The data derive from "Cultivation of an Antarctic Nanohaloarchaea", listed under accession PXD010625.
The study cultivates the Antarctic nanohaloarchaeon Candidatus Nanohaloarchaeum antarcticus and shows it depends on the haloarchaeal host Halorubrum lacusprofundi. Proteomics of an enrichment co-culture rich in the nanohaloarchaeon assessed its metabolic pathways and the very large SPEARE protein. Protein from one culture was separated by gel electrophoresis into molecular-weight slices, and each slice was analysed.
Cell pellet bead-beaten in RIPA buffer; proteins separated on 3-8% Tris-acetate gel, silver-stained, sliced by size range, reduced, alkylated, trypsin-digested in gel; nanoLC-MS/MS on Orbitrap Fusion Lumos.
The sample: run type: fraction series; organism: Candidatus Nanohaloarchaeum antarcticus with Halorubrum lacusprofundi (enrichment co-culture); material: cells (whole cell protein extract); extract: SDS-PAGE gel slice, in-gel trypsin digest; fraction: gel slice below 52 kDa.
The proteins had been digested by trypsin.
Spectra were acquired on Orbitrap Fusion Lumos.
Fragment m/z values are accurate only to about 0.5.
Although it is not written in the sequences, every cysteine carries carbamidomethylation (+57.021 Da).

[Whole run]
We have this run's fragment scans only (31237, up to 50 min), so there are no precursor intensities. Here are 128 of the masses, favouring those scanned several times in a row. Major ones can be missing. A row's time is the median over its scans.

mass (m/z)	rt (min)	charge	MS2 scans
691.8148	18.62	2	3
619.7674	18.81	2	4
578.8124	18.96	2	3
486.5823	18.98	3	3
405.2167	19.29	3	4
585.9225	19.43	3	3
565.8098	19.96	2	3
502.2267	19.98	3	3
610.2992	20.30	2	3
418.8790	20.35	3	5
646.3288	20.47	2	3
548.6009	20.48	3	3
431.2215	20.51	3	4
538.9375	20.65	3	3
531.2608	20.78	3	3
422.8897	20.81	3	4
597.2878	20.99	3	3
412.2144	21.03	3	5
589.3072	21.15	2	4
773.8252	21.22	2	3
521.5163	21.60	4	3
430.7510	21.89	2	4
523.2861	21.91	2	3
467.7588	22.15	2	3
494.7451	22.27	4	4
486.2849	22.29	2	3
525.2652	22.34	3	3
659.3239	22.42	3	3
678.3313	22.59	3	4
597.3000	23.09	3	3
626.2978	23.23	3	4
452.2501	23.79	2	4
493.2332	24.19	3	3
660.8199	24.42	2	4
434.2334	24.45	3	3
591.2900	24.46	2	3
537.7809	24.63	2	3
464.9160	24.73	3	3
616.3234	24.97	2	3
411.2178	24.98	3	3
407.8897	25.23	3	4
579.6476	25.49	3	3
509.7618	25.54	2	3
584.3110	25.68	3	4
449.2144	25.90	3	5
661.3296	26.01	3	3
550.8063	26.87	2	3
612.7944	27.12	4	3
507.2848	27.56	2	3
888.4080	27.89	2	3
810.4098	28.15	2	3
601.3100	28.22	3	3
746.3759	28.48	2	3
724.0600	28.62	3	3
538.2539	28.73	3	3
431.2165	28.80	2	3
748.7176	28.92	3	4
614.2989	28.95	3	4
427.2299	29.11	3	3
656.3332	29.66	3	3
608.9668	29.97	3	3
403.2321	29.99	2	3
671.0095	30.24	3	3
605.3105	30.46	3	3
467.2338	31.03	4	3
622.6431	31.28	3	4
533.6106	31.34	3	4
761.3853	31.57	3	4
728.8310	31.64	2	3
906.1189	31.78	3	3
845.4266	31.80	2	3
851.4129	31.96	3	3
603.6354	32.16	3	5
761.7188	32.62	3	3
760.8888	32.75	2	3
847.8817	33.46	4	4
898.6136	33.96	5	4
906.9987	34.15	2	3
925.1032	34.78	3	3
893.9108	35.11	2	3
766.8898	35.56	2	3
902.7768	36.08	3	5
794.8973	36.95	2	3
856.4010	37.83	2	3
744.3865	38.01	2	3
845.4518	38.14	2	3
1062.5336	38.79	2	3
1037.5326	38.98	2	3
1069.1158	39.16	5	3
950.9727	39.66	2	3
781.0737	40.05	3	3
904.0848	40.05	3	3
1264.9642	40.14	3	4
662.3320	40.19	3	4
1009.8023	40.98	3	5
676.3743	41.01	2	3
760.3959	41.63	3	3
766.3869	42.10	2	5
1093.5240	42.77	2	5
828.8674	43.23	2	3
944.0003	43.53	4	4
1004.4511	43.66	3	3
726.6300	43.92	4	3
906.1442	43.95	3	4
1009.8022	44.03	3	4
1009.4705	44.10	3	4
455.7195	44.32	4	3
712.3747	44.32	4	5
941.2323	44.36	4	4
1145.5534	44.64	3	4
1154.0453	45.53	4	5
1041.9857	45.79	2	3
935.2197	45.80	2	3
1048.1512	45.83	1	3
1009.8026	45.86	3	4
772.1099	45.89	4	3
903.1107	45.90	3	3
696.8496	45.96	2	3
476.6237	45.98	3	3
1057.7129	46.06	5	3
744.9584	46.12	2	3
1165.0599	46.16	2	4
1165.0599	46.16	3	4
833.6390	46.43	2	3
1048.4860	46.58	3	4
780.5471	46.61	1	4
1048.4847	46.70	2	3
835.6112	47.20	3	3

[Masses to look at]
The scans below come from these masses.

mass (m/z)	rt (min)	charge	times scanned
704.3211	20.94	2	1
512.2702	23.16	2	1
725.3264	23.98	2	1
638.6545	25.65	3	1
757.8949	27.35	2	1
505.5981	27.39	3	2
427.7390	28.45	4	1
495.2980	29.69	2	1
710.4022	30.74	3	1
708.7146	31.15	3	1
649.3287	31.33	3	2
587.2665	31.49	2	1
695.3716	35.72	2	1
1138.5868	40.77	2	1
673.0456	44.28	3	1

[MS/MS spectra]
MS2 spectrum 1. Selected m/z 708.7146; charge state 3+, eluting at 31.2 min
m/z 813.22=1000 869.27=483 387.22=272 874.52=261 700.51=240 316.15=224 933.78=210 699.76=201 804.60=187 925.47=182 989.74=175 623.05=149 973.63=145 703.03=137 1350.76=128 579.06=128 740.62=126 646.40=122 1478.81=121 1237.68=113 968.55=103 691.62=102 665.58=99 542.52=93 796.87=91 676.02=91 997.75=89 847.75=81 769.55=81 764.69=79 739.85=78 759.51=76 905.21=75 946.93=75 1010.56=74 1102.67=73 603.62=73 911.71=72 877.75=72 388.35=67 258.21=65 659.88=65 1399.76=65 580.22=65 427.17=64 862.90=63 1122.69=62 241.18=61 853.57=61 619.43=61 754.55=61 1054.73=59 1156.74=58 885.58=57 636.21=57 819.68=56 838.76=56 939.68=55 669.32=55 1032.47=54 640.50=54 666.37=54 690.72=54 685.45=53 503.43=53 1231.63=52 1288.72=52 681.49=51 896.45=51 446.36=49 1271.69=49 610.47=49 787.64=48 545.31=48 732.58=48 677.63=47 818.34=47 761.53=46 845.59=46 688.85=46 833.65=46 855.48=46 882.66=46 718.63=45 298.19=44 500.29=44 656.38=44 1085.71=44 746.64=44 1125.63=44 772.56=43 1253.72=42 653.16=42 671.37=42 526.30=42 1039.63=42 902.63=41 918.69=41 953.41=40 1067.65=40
Peaks accounted for: 503.43 -> y4 | 1085.71 -> y9 | 1156.74 -> y10 | 579.06 -> y10²⁺ | 1271.69 -> y11 | 1399.76 -> y12 | 700.51 -> y12²⁺ | 764.69 -> y13²⁺ | 813.22 -> y14²⁺ | 542.52 -> y14³⁺ | 905.21 -> y16²⁺ | 933.78 -> y17²⁺ | 623.05 -> y17³⁺ | 316.15 -> b3 | 387.22 -> b4 | 500.29 -> b5 | 853.57 -> b8 | 968.55 -> b9 | 1039.63 -> b10 | 869.27 -> b16²⁺ | 925.47 -> b17²⁺ | 989.74 -> b18²⁺ | 258.21 -> y2-NH3 | 855.48 -> y7-H2O | 691.62 -> y12-H2O²⁺ | 241.18 -> b2-H2O | 298.19 -> b3-H2O | 703.03 -> precursor-H2O³⁺
Best candidate: [Acetyl]-SEGALPKQDAVLRVDDLQK
Reliability: very high
Not ruled out: n/a

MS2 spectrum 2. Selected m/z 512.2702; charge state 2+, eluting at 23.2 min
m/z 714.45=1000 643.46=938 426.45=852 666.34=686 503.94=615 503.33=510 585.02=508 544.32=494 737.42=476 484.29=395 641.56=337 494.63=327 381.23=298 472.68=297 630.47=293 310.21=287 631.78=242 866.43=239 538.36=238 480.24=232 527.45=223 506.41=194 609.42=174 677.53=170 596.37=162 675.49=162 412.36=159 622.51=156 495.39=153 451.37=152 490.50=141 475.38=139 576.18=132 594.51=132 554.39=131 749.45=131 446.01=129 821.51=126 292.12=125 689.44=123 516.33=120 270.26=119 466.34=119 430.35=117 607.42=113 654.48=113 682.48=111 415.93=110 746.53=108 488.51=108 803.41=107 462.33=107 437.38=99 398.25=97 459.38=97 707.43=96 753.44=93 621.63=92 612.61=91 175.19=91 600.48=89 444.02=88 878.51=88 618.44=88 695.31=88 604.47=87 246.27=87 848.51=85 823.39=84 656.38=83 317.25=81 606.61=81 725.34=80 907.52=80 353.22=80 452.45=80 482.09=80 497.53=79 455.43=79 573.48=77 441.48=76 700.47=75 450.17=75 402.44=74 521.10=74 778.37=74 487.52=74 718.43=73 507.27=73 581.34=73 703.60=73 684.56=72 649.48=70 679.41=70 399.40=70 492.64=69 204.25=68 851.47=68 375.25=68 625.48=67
Peaks accounted for: 175.19 -> y1 | 246.27 -> y2 | 317.25 -> y3 | 430.35 -> y4 | 544.32 -> y5 | 643.46 -> y6 | 714.45 -> y7 | 851.47 -> y8 | 426.45 -> y8²⁺ | 310.21 -> b3 | 381.23 -> b4 | 480.24 -> b5 | 707.43 -> b7 | 778.37 -> b8 | 625.48 -> y6-H2O | 292.12 -> b3-H2O | 353.22 -> a4 | 679.41 -> a7 | 503.33 -> precursor-H2O²⁺
Best candidate: GDHAVNIAAR
Reliability: very high
Not ruled out: n/a

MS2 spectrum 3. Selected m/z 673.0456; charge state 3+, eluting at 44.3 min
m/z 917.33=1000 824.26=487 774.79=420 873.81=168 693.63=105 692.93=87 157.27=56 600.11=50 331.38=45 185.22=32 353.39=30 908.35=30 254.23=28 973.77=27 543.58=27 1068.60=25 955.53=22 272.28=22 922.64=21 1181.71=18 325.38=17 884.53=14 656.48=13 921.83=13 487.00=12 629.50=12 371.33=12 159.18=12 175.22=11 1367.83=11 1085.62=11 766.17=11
Peaks accounted for: 175.22 -> y1 | 331.38 -> y2 | 1085.62 -> y9 | 543.58 -> y9²⁺ | 600.11 -> y10²⁺ | 692.93 -> y11²⁺ | 774.79 -> y12²⁺ | 824.26 -> y13²⁺ | 873.81 -> y14²⁺ | 917.33 -> y15²⁺ | 973.77 -> y16²⁺ | 185.22 -> b2 | 272.28 -> b3 | 371.33 -> b4 | 955.53 -> y8-NH3 | 1068.60 -> y9-NH3 | 908.35 -> y15-H2O²⁺ | 254.23 -> b3-H2O | 353.39 -> b4-H2O | 159.18 -> immonium W
Best candidate: ALSVVYWLLANEVLDRR
Reliability: very high
Not ruled out: n/a

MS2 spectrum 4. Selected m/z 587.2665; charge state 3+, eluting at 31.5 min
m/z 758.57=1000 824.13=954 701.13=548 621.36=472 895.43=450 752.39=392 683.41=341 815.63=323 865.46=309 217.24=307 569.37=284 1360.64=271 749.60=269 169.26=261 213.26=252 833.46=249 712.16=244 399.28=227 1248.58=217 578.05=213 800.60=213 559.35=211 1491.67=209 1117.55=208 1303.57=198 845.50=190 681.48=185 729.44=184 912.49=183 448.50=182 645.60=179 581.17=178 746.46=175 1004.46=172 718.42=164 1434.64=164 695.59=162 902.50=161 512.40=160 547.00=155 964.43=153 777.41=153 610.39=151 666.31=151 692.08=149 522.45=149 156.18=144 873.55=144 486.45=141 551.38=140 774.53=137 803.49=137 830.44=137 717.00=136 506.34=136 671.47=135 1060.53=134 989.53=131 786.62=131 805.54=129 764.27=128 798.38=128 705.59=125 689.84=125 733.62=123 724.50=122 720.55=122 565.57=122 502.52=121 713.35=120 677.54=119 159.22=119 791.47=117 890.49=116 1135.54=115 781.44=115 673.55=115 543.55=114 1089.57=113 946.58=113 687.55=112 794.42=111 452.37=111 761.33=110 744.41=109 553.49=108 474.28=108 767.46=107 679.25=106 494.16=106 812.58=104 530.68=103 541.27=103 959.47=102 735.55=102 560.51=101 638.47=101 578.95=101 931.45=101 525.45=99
Peaks accounted for: 156.18 -> y1 | 213.26 -> y2 | 399.28 -> y3 | 512.40 -> y4 | 683.41 -> y6 | 798.38 -> y7 | 895.43 -> y8 | 448.50 -> y8²⁺ | 701.13 -> y12²⁺ | 758.57 -> y13²⁺ | 824.13 -> y14²⁺ | 865.46 -> b7 | 1248.58 -> b11 | 681.48 -> b12²⁺ | 774.53 -> b13²⁺ | 781.44 -> y7-NH3 | 569.37 -> b5-H2O | 217.24 -> a2 | 159.22 -> immonium W
Best candidate: IMDARYDPDGNLWGH
Reliability: very high
Not ruled out: n/a

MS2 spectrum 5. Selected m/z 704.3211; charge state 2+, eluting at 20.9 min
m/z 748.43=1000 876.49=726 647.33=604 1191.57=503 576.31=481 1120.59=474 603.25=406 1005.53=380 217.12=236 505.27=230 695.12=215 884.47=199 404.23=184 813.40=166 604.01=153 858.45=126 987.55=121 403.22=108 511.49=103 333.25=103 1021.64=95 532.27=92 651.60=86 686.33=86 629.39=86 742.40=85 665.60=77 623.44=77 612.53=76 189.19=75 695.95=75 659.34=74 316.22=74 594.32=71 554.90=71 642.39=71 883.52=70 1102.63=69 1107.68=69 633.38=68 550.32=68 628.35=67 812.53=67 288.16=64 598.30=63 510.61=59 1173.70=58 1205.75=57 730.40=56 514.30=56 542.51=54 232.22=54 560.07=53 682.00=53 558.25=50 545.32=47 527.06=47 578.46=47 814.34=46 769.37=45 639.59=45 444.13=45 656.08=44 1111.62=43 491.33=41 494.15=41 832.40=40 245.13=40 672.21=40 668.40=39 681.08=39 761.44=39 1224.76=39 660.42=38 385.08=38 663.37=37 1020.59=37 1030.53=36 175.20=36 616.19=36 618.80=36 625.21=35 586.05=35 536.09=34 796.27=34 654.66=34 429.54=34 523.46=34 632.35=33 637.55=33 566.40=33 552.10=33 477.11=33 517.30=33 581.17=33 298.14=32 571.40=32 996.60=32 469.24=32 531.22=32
Peaks accounted for: 175.20 -> y1 | 232.22 -> y2 | 333.25 -> y3 | 404.23 -> y4 | 505.27 -> y5 | 576.31 -> y6 | 647.33 -> y7 | 748.43 -> y8 | 876.49 -> y9 | 1005.53 -> y10 | 1120.59 -> y11 | 1191.57 -> y12 | 217.12 -> b2 | 288.16 -> b3 | 403.22 -> b4 | 532.27 -> b5 | 761.44 -> b7 | 832.40 -> b8 | 316.22 -> y3-NH3 | 629.39 -> y7-H2O | 730.40 -> y8-H2O | 858.45 -> y9-H2O | 987.55 -> y10-H2O | 1102.63 -> y11-H2O | 385.08 -> b4-H2O | 514.30 -> b5-H2O | 189.19 -> a2 | 632.35 -> a6 | 695.12 -> precursor-H2O²⁺
Best candidate: SEADEQTAATATGR
Reliability: very high
Not ruled out: n/a

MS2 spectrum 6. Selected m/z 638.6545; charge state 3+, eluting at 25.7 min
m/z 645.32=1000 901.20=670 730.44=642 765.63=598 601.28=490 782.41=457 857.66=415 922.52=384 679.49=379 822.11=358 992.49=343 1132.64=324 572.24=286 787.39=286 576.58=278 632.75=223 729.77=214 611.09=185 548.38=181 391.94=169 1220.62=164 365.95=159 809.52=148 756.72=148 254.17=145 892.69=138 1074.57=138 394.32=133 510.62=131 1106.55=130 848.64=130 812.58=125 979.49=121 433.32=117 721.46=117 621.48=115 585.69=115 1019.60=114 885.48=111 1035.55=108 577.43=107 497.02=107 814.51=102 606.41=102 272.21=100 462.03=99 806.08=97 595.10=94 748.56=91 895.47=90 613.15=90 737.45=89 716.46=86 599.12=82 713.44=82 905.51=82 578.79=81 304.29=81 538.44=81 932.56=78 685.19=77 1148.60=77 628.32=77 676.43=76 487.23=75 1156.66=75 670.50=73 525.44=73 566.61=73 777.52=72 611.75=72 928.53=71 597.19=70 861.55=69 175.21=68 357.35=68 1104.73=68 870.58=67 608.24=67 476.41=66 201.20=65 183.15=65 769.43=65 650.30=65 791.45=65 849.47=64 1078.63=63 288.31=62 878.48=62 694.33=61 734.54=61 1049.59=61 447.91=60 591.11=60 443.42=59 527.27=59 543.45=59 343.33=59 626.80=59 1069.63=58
Peaks accounted for: 175.21 -> y1 | 304.29 -> y2 | 433.32 -> y3 | 645.32 -> y5 | 782.41 -> y6 | 391.94 -> y6²⁺ | 895.47 -> y7 | 992.49 -> y8 | 497.02 -> y8²⁺ | 1106.55 -> y9 | 1220.62 -> y10 | 611.09 -> y10²⁺ | 679.49 -> y11²⁺ | 729.77 -> y12²⁺ | 765.63 -> y13²⁺ | 822.11 -> y14²⁺ | 857.66 -> y15²⁺ | 572.24 -> y15³⁺ | 901.20 -> y16²⁺ | 601.28 -> y16³⁺ | 201.20 -> b2 | 272.21 -> b3 | 694.33 -> b7 | 922.52 -> b9 | 462.03 -> b9²⁺ | 1019.60 -> b10 | 1132.64 -> b11 | 806.08 -> b15²⁺ | 870.58 -> b16²⁺ | 628.32 -> y5-NH3 | 878.48 -> y7-NH3 | 848.64 -> y15-H2O²⁺ | 183.15 -> b2-H2O | 254.17 -> b3-H2O | 676.43 -> b7-H2O | 791.45 -> b8-NH3 | 905.51 -> b9-NH3 | 510.62 -> b10²⁺ or y13³⁺ | 548.38 -> y4 or y14³⁺ | 632.75 -> precursor-H2O³⁺
Best candidate: ISALATHNNPLHPDEER
Reliability: very high
Not ruled out: n/a

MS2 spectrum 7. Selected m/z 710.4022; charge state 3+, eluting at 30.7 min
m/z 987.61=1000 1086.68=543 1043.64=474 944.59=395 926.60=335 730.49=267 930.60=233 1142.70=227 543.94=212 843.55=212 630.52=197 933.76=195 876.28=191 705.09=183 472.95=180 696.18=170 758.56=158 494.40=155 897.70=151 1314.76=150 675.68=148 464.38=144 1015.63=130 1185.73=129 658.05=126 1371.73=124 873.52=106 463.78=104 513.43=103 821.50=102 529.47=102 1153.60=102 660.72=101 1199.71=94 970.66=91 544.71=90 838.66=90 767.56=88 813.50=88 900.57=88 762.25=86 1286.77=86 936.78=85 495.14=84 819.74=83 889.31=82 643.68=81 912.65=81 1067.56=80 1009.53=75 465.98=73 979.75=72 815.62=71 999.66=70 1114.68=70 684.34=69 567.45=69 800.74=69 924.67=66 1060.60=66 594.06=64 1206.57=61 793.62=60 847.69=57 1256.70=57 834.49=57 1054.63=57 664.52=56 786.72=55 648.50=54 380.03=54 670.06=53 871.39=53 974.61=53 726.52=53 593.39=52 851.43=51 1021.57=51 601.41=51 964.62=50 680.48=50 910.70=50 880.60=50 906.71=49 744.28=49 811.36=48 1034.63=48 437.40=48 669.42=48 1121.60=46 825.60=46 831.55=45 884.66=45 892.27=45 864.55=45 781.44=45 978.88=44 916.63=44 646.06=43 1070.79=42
Peaks accounted for: 529.47 -> y5 | 630.52 -> y6 | 758.56 -> y7 | 873.52 -> y8 | 930.60 -> y9 | 987.61 -> y10 | 494.40 -> y10²⁺ | 1086.68 -> y11 | 543.94 -> y11²⁺ | 1185.73 -> y12 | 593.39 -> y12²⁺ | 1286.77 -> y13 | 936.78 -> y18²⁺ | 601.41 -> b5 | 730.49 -> b6 | 843.55 -> b7 | 944.59 -> b8 | 472.95 -> b8²⁺ | 1043.64 -> b9 | 1142.70 -> b10 | 1199.71 -> b11 | 1256.70 -> b12 | 1371.73 -> b13 | 825.60 -> b7-H2O | 926.60 -> b8-H2O | 933.76 -> b18-H2O²⁺ | 1015.63 -> a9
Best candidate: TRELTEITVVGGDKTGLIAR
Reliability: very high
Not ruled out: n/a

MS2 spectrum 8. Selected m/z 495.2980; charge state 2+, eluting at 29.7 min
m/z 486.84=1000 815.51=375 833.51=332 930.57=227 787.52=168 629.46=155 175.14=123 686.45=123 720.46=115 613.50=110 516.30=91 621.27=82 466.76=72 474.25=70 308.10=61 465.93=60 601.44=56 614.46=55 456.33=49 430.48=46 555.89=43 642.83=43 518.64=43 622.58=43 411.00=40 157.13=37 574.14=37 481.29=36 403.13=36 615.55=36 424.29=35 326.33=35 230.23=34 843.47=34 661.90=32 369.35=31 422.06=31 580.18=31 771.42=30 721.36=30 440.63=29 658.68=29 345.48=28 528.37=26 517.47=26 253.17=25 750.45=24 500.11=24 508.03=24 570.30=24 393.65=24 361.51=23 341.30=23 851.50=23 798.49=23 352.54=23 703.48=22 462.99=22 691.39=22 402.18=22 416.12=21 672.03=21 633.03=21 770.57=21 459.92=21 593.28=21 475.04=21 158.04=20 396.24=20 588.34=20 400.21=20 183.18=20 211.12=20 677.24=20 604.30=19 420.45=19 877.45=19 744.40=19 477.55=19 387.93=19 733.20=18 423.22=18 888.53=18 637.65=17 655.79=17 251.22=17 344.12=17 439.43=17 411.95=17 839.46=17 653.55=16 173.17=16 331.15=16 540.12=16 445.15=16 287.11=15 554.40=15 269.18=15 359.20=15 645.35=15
Peaks accounted for: 175.14 -> y1 | 474.25 -> y4 | 621.27 -> y5 | 720.46 -> y6 | 833.51 -> y7 | 369.35 -> b3 | 516.30 -> b4 | 629.46 -> b5 | 686.45 -> b6 | 815.51 -> b7 | 157.13 -> y1-H2O | 456.33 -> y4-H2O | 253.17 -> b2-NH3 | 798.49 -> b7-NH3 | 341.30 -> a3 | 601.44 -> a5 | 787.52 -> a7 | 517.47 -> b4 iso1 | 721.36 -> y6 iso1
Best candidate: RLVFLGER
Reliability: very high
Not ruled out: n/a

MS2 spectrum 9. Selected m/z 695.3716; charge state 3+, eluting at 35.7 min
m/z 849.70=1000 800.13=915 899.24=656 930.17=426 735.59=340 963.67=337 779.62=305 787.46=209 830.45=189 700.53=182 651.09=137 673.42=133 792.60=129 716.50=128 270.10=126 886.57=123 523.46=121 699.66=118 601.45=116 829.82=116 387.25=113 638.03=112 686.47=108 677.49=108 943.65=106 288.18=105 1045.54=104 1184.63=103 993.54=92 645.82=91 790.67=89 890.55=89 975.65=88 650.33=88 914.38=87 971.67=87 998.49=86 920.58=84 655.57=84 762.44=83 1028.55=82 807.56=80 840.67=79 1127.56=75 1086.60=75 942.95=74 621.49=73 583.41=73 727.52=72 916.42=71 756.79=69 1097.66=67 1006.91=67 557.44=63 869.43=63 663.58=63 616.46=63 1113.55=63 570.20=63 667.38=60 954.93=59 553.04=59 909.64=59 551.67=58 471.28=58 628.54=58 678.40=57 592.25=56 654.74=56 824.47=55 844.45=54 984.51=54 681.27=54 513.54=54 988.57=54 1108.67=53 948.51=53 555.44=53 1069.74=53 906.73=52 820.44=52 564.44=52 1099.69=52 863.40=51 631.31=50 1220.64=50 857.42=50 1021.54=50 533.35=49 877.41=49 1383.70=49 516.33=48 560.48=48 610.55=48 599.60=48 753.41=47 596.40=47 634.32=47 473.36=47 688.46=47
Peaks accounted for: 601.45 -> y5 | 716.50 -> y6 | 787.46 -> y7 | 971.67 -> y9 | 1086.60 -> y10 | 650.33 -> y12²⁺ | 735.59 -> y14²⁺ | 800.13 -> y15²⁺ | 849.70 -> y16²⁺ | 899.24 -> y17²⁺ | 963.67 -> y18²⁺ | 288.18 -> b3 | 387.25 -> b4 | 686.47 -> b7 | 1113.55 -> b11 | 557.44 -> b11²⁺ | 1184.63 -> b12 | 583.41 -> y5-H2O | 270.10 -> b3-H2O | 824.47 -> b9-H2O
Best candidate: ASEVVEAVGRDALADELLAR
Reliability: very high
Not ruled out: n/a

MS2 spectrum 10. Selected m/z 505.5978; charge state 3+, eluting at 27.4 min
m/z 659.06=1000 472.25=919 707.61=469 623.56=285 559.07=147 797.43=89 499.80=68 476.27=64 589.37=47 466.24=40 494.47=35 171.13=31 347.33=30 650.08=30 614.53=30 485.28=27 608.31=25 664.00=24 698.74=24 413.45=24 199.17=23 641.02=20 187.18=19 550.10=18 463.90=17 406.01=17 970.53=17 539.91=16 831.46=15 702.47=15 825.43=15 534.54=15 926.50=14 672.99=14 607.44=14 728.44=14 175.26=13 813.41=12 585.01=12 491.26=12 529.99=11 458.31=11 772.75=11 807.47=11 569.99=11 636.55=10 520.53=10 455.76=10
Peaks accounted for: 347.33 -> y3 | 476.27 -> y4 | 589.37 -> y5 | 494.47 -> y8²⁺ | 559.07 -> y9²⁺ | 623.56 -> y10²⁺ | 659.06 -> y11²⁺ | 707.61 -> y12²⁺ | 472.25 -> y12³⁺ | 199.17 -> b2 | 485.28 -> y8-H2O²⁺ | 614.53 -> y10-H2O²⁺ | 650.08 -> y11-H2O²⁺ | 171.13 -> a2 | 499.80 -> precursor-H2O³⁺
Best candidate: TPAEERELLETAR
Reliability: very high
Not ruled out: n/a

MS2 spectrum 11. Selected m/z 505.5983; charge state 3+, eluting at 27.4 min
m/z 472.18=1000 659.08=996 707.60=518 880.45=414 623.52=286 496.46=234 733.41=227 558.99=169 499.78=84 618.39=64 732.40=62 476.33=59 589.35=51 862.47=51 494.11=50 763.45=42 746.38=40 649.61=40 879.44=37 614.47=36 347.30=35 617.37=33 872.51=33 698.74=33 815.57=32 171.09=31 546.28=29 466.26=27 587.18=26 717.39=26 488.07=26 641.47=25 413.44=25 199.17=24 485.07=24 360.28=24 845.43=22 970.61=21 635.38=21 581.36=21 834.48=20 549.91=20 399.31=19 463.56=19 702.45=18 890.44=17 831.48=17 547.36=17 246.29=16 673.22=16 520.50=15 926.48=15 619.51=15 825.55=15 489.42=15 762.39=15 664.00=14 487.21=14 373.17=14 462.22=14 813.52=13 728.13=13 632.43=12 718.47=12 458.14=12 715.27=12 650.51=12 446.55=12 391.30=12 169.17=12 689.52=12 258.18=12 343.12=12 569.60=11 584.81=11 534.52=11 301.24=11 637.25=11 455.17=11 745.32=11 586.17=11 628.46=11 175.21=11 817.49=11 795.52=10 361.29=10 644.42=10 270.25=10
The same precursor as scan 10 and at about the same time. The peaks in common include scan 10's y3, y4, y5, y9²⁺, y10²⁺, y11²⁺, y12²⁺ and y12³⁺.
Peaks accounted for: 347.30 -> y3 | 476.33 -> y4 | 589.35 -> y5 | 558.99 -> y9²⁺ | 623.52 -> y10²⁺ | 659.08 -> y11²⁺ | 707.60 -> y12²⁺ | 472.18 -> y12³⁺ | 199.17 -> b2 | 635.38 -> b11²⁺ | 171.09 -> a2 | 499.78 -> precursor-H2O³⁺
Best candidate: TPAEERELLETAR
Reliability: very high
Not ruled out: n/a

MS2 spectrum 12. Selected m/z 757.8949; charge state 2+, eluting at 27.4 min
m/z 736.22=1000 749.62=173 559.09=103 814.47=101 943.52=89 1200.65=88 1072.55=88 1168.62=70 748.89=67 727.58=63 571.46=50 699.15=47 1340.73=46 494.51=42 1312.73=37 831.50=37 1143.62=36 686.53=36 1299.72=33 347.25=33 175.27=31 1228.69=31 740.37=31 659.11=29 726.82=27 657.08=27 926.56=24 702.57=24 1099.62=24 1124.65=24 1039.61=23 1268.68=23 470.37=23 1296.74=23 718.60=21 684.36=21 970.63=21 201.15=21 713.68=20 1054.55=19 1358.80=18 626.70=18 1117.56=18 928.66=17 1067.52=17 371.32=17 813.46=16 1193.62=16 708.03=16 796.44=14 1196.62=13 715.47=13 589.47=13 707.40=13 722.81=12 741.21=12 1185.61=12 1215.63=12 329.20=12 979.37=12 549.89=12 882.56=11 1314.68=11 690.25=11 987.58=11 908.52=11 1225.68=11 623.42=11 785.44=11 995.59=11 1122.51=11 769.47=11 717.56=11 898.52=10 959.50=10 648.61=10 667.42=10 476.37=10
The same neutral mass as scan 11, in a different charge state and at about the same time. Recurring here: that scan's y3, y9²⁺ and y11²⁺.
Peaks accounted for: 175.27 -> y1 | 347.25 -> y3 | 702.57 -> y6 | 831.50 -> y7 | 494.51 -> y8²⁺ | 559.09 -> y9²⁺ | 659.11 -> y11²⁺ | 684.36 -> b6 | 926.56 -> b8 | 1039.61 -> b9 | 1168.62 -> b10 | 1340.73 -> b12 | 571.46 -> y5-H2O | 814.47 -> y7-NH3 | 970.63 -> y8-NH3 | 1099.62 -> y9-NH3 | 1228.69 -> y10-NH3 | 1299.72 -> y11-NH3 | 1312.73 -> a12 | 748.89 -> precursor-H2O²⁺
Best candidate: TPAEERELLETAR
Reliability: very high
Not ruled out: n/a

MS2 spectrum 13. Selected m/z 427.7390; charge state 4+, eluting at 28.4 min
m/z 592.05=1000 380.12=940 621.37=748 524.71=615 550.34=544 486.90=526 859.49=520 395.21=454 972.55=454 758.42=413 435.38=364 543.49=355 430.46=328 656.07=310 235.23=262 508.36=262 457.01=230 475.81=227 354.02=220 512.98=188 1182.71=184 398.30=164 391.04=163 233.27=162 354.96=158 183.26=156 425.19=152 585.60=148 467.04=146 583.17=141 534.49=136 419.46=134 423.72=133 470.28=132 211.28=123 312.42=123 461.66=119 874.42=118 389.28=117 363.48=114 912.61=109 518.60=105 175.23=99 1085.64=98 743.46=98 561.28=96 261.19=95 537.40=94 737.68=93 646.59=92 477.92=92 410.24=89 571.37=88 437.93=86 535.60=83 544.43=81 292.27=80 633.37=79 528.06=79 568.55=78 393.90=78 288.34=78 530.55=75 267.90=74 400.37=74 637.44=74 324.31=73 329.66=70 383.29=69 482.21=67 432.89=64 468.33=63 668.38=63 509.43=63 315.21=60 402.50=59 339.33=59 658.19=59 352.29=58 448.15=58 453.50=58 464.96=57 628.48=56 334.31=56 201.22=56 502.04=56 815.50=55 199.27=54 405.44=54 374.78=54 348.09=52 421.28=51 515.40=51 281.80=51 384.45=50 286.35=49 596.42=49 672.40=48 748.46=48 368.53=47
Peaks accounted for: 175.23 -> y1 | 288.34 -> y2 | 435.38 -> y3 | 550.34 -> y4 | 621.37 -> y5 | 758.42 -> y6 | 859.49 -> y7 | 430.46 -> y7²⁺ | 972.55 -> y8 | 486.90 -> y8²⁺ | 1085.64 -> y9 | 543.49 -> y9²⁺ | 1182.71 -> y10 | 592.05 -> y10²⁺ | 395.21 -> y10³⁺ | 656.07 -> y11²⁺ | 437.93 -> y11³⁺ | 737.68 -> y12²⁺ | 524.71 -> y13³⁺ | 235.23 -> b2 | 398.30 -> b3 | 312.42 -> b5²⁺ | 475.81 -> b8²⁺ | 363.48 -> b9³⁺ | 637.44 -> b11²⁺ | 477.92 -> y8-H2O²⁺ | 534.49 -> y9-H2O²⁺ | 508.36 -> b4-H2O | 467.04 -> b8-H2O²⁺ | 380.12 -> b3-H2O or y6²⁺ | 425.19 -> b7²⁺ or b11³⁺ | 509.43 -> b4-H2O iso1
Best candidate: HPYKPILTHADFLR
Reliability: very high
Not ruled out: n/a

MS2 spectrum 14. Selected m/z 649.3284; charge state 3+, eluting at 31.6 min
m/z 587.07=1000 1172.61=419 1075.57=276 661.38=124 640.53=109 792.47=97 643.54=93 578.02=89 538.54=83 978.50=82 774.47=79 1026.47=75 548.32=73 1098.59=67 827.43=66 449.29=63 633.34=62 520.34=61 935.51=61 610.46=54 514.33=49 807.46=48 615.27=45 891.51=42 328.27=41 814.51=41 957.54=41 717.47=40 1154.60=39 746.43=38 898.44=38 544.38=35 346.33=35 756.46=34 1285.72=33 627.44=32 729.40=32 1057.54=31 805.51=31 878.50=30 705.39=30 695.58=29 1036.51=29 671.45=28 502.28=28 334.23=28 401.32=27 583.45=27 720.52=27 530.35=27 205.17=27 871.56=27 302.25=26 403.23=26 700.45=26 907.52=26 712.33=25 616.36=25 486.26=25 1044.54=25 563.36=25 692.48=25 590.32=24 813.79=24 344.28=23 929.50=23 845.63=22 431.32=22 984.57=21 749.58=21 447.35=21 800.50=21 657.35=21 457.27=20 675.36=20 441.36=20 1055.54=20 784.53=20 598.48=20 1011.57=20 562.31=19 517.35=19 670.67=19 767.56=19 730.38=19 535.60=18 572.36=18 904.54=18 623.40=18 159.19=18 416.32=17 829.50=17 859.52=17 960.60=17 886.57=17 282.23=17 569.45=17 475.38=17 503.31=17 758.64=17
Peaks accounted for: 346.33 -> y3 | 590.32 -> y5 | 705.39 -> y6 | 792.47 -> y7 | 978.50 -> y9 | 1075.57 -> y10 | 1172.61 -> y11 | 587.07 -> y11²⁺ | 1285.72 -> y12 | 749.58 -> y14²⁺ | 205.17 -> b2 | 334.23 -> b3 | 449.29 -> b4 | 548.32 -> b5 | 661.38 -> b6 | 774.47 -> b7 | 328.27 -> y3-H2O | 756.46 -> b7-H2O | 538.54 -> y10²⁺ or y15³⁺ | 578.02 -> b11²⁺ or y11-H2O²⁺
Best candidate: FGEDVIIPPSVSDEDAKK
Reliability: very high
Not ruled out: n/a

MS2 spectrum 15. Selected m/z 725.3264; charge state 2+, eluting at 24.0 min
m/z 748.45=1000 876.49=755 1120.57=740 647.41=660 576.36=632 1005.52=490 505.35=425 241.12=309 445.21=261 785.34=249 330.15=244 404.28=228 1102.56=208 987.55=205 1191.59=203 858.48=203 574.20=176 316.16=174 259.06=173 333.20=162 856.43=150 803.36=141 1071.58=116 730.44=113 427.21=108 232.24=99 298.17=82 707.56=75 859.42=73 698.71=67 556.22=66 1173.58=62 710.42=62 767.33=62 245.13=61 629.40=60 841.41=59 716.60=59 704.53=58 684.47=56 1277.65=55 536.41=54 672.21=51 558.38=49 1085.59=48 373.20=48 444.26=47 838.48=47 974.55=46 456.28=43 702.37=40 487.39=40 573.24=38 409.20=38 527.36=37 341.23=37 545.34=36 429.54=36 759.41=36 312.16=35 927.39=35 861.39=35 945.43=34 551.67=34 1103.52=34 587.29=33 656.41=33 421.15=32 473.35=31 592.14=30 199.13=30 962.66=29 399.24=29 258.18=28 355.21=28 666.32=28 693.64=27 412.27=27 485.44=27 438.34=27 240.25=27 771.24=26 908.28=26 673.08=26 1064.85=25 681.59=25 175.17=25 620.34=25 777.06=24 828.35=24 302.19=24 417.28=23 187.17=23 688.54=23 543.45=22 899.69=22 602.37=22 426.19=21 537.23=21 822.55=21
Compared with scan 5, the neutral mass is about 42.01 Da heavier. Recurring here: scan 5's y5, y6, y7, y8, y9, y10, y11 and y12. Moved by the same mass: scan 5's b2 to 259.06, b3 to 330.15, b4 to 445.21, b5 to 574.20, b7 to 803.36.
Peaks accounted for: 175.17 -> y1 | 232.24 -> y2 | 333.20 -> y3 | 404.28 -> y4 | 505.35 -> y5 | 576.36 -> y6 | 647.41 -> y7 | 748.45 -> y8 | 876.49 -> y9 | 1005.52 -> y10 | 1120.57 -> y11 | 1191.59 -> y12 | 259.06 -> b2 | 330.15 -> b3 | 445.21 -> b4 | 574.20 -> b5 | 702.37 -> b6 | 803.36 -> b7 | 945.43 -> b9 | 316.16 -> y3-NH3 | 487.39 -> y5-H2O | 558.38 -> y6-H2O | 629.40 -> y7-H2O | 730.44 -> y8-H2O | 858.48 -> y9-H2O | 987.55 -> y10-H2O | 1102.56 -> y11-H2O | 1173.58 -> y12-H2O | 241.12 -> b2-H2O | 312.16 -> b3-H2O | 427.21 -> b4-H2O | 556.22 -> b5-H2O | 785.34 -> b7-H2O | 856.43 -> b8-H2O | 927.39 -> b9-H2O | 302.19 -> a3 | 417.28 -> a4
Best candidate: [Acetyl]-SEADEQTAATATGR
Reliability: very high
Not ruled out: n/a

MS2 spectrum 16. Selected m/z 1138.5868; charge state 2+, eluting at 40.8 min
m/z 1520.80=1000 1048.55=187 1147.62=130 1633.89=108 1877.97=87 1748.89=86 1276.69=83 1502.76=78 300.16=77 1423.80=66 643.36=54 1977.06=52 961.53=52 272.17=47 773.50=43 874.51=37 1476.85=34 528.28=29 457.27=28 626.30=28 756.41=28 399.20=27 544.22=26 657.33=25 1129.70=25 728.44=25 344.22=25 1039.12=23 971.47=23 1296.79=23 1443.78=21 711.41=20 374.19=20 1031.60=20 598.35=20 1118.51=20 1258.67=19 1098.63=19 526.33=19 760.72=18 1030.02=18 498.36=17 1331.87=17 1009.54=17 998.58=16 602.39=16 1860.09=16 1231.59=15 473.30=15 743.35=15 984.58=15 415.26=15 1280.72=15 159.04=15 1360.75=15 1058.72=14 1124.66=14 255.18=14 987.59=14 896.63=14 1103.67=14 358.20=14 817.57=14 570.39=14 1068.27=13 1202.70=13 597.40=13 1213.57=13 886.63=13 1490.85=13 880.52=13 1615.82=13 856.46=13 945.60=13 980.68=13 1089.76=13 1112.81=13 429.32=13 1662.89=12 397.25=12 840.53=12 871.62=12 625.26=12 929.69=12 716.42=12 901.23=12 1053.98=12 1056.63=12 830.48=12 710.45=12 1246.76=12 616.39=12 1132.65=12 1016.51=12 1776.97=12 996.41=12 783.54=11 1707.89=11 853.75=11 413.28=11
Peaks accounted for: 773.50 -> y7 | 874.51 -> y8 | 961.53 -> y9 | 1048.55 -> y10 | 1147.62 -> y11 | 1276.69 -> y12 | 1423.80 -> y13 | 1520.80 -> y14 | 1633.89 -> y15 | 1748.89 -> y16 | 1877.97 -> y17 | 1977.06 -> y18 | 300.16 -> b2 | 399.20 -> b3 | 528.28 -> b4 | 643.36 -> b5 | 457.27 -> y4-NH3 | 1502.76 -> y14-H2O | 626.30 -> b5-NH3 | 272.17 -> a2 | 728.44 -> a6
Best candidate: WLVEDLPFEVSSTGNQSVLR
Reliability: very high
Not ruled out: n/a

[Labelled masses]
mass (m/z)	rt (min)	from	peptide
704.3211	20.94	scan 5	SEADEQTAATATGR
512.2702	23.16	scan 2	GDHAVNIAAR
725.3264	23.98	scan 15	[Acetyl]-SEADEQTAATATGR
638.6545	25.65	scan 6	ISALATHNNPLHPDEER
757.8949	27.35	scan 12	TPAEERELLETAR
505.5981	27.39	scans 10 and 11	TPAEERELLETAR
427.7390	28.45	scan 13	HPYKPILTHADFLR
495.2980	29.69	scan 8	RLVFLGER
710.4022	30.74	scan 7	TRELTEITVVGGDKTGLIAR
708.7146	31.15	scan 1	[Acetyl]-SEGALPKQDAVLRVDDLQK
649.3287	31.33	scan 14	FGEDVIIPPSVSDEDAKK
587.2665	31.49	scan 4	IMDARYDPDGNLWGH
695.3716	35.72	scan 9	ASEVVEAVGRDALADELLAR
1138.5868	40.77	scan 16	WLVEDLPFEVSSTGNQSVLR
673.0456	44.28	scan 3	ALSVVYWLLANEVLDRR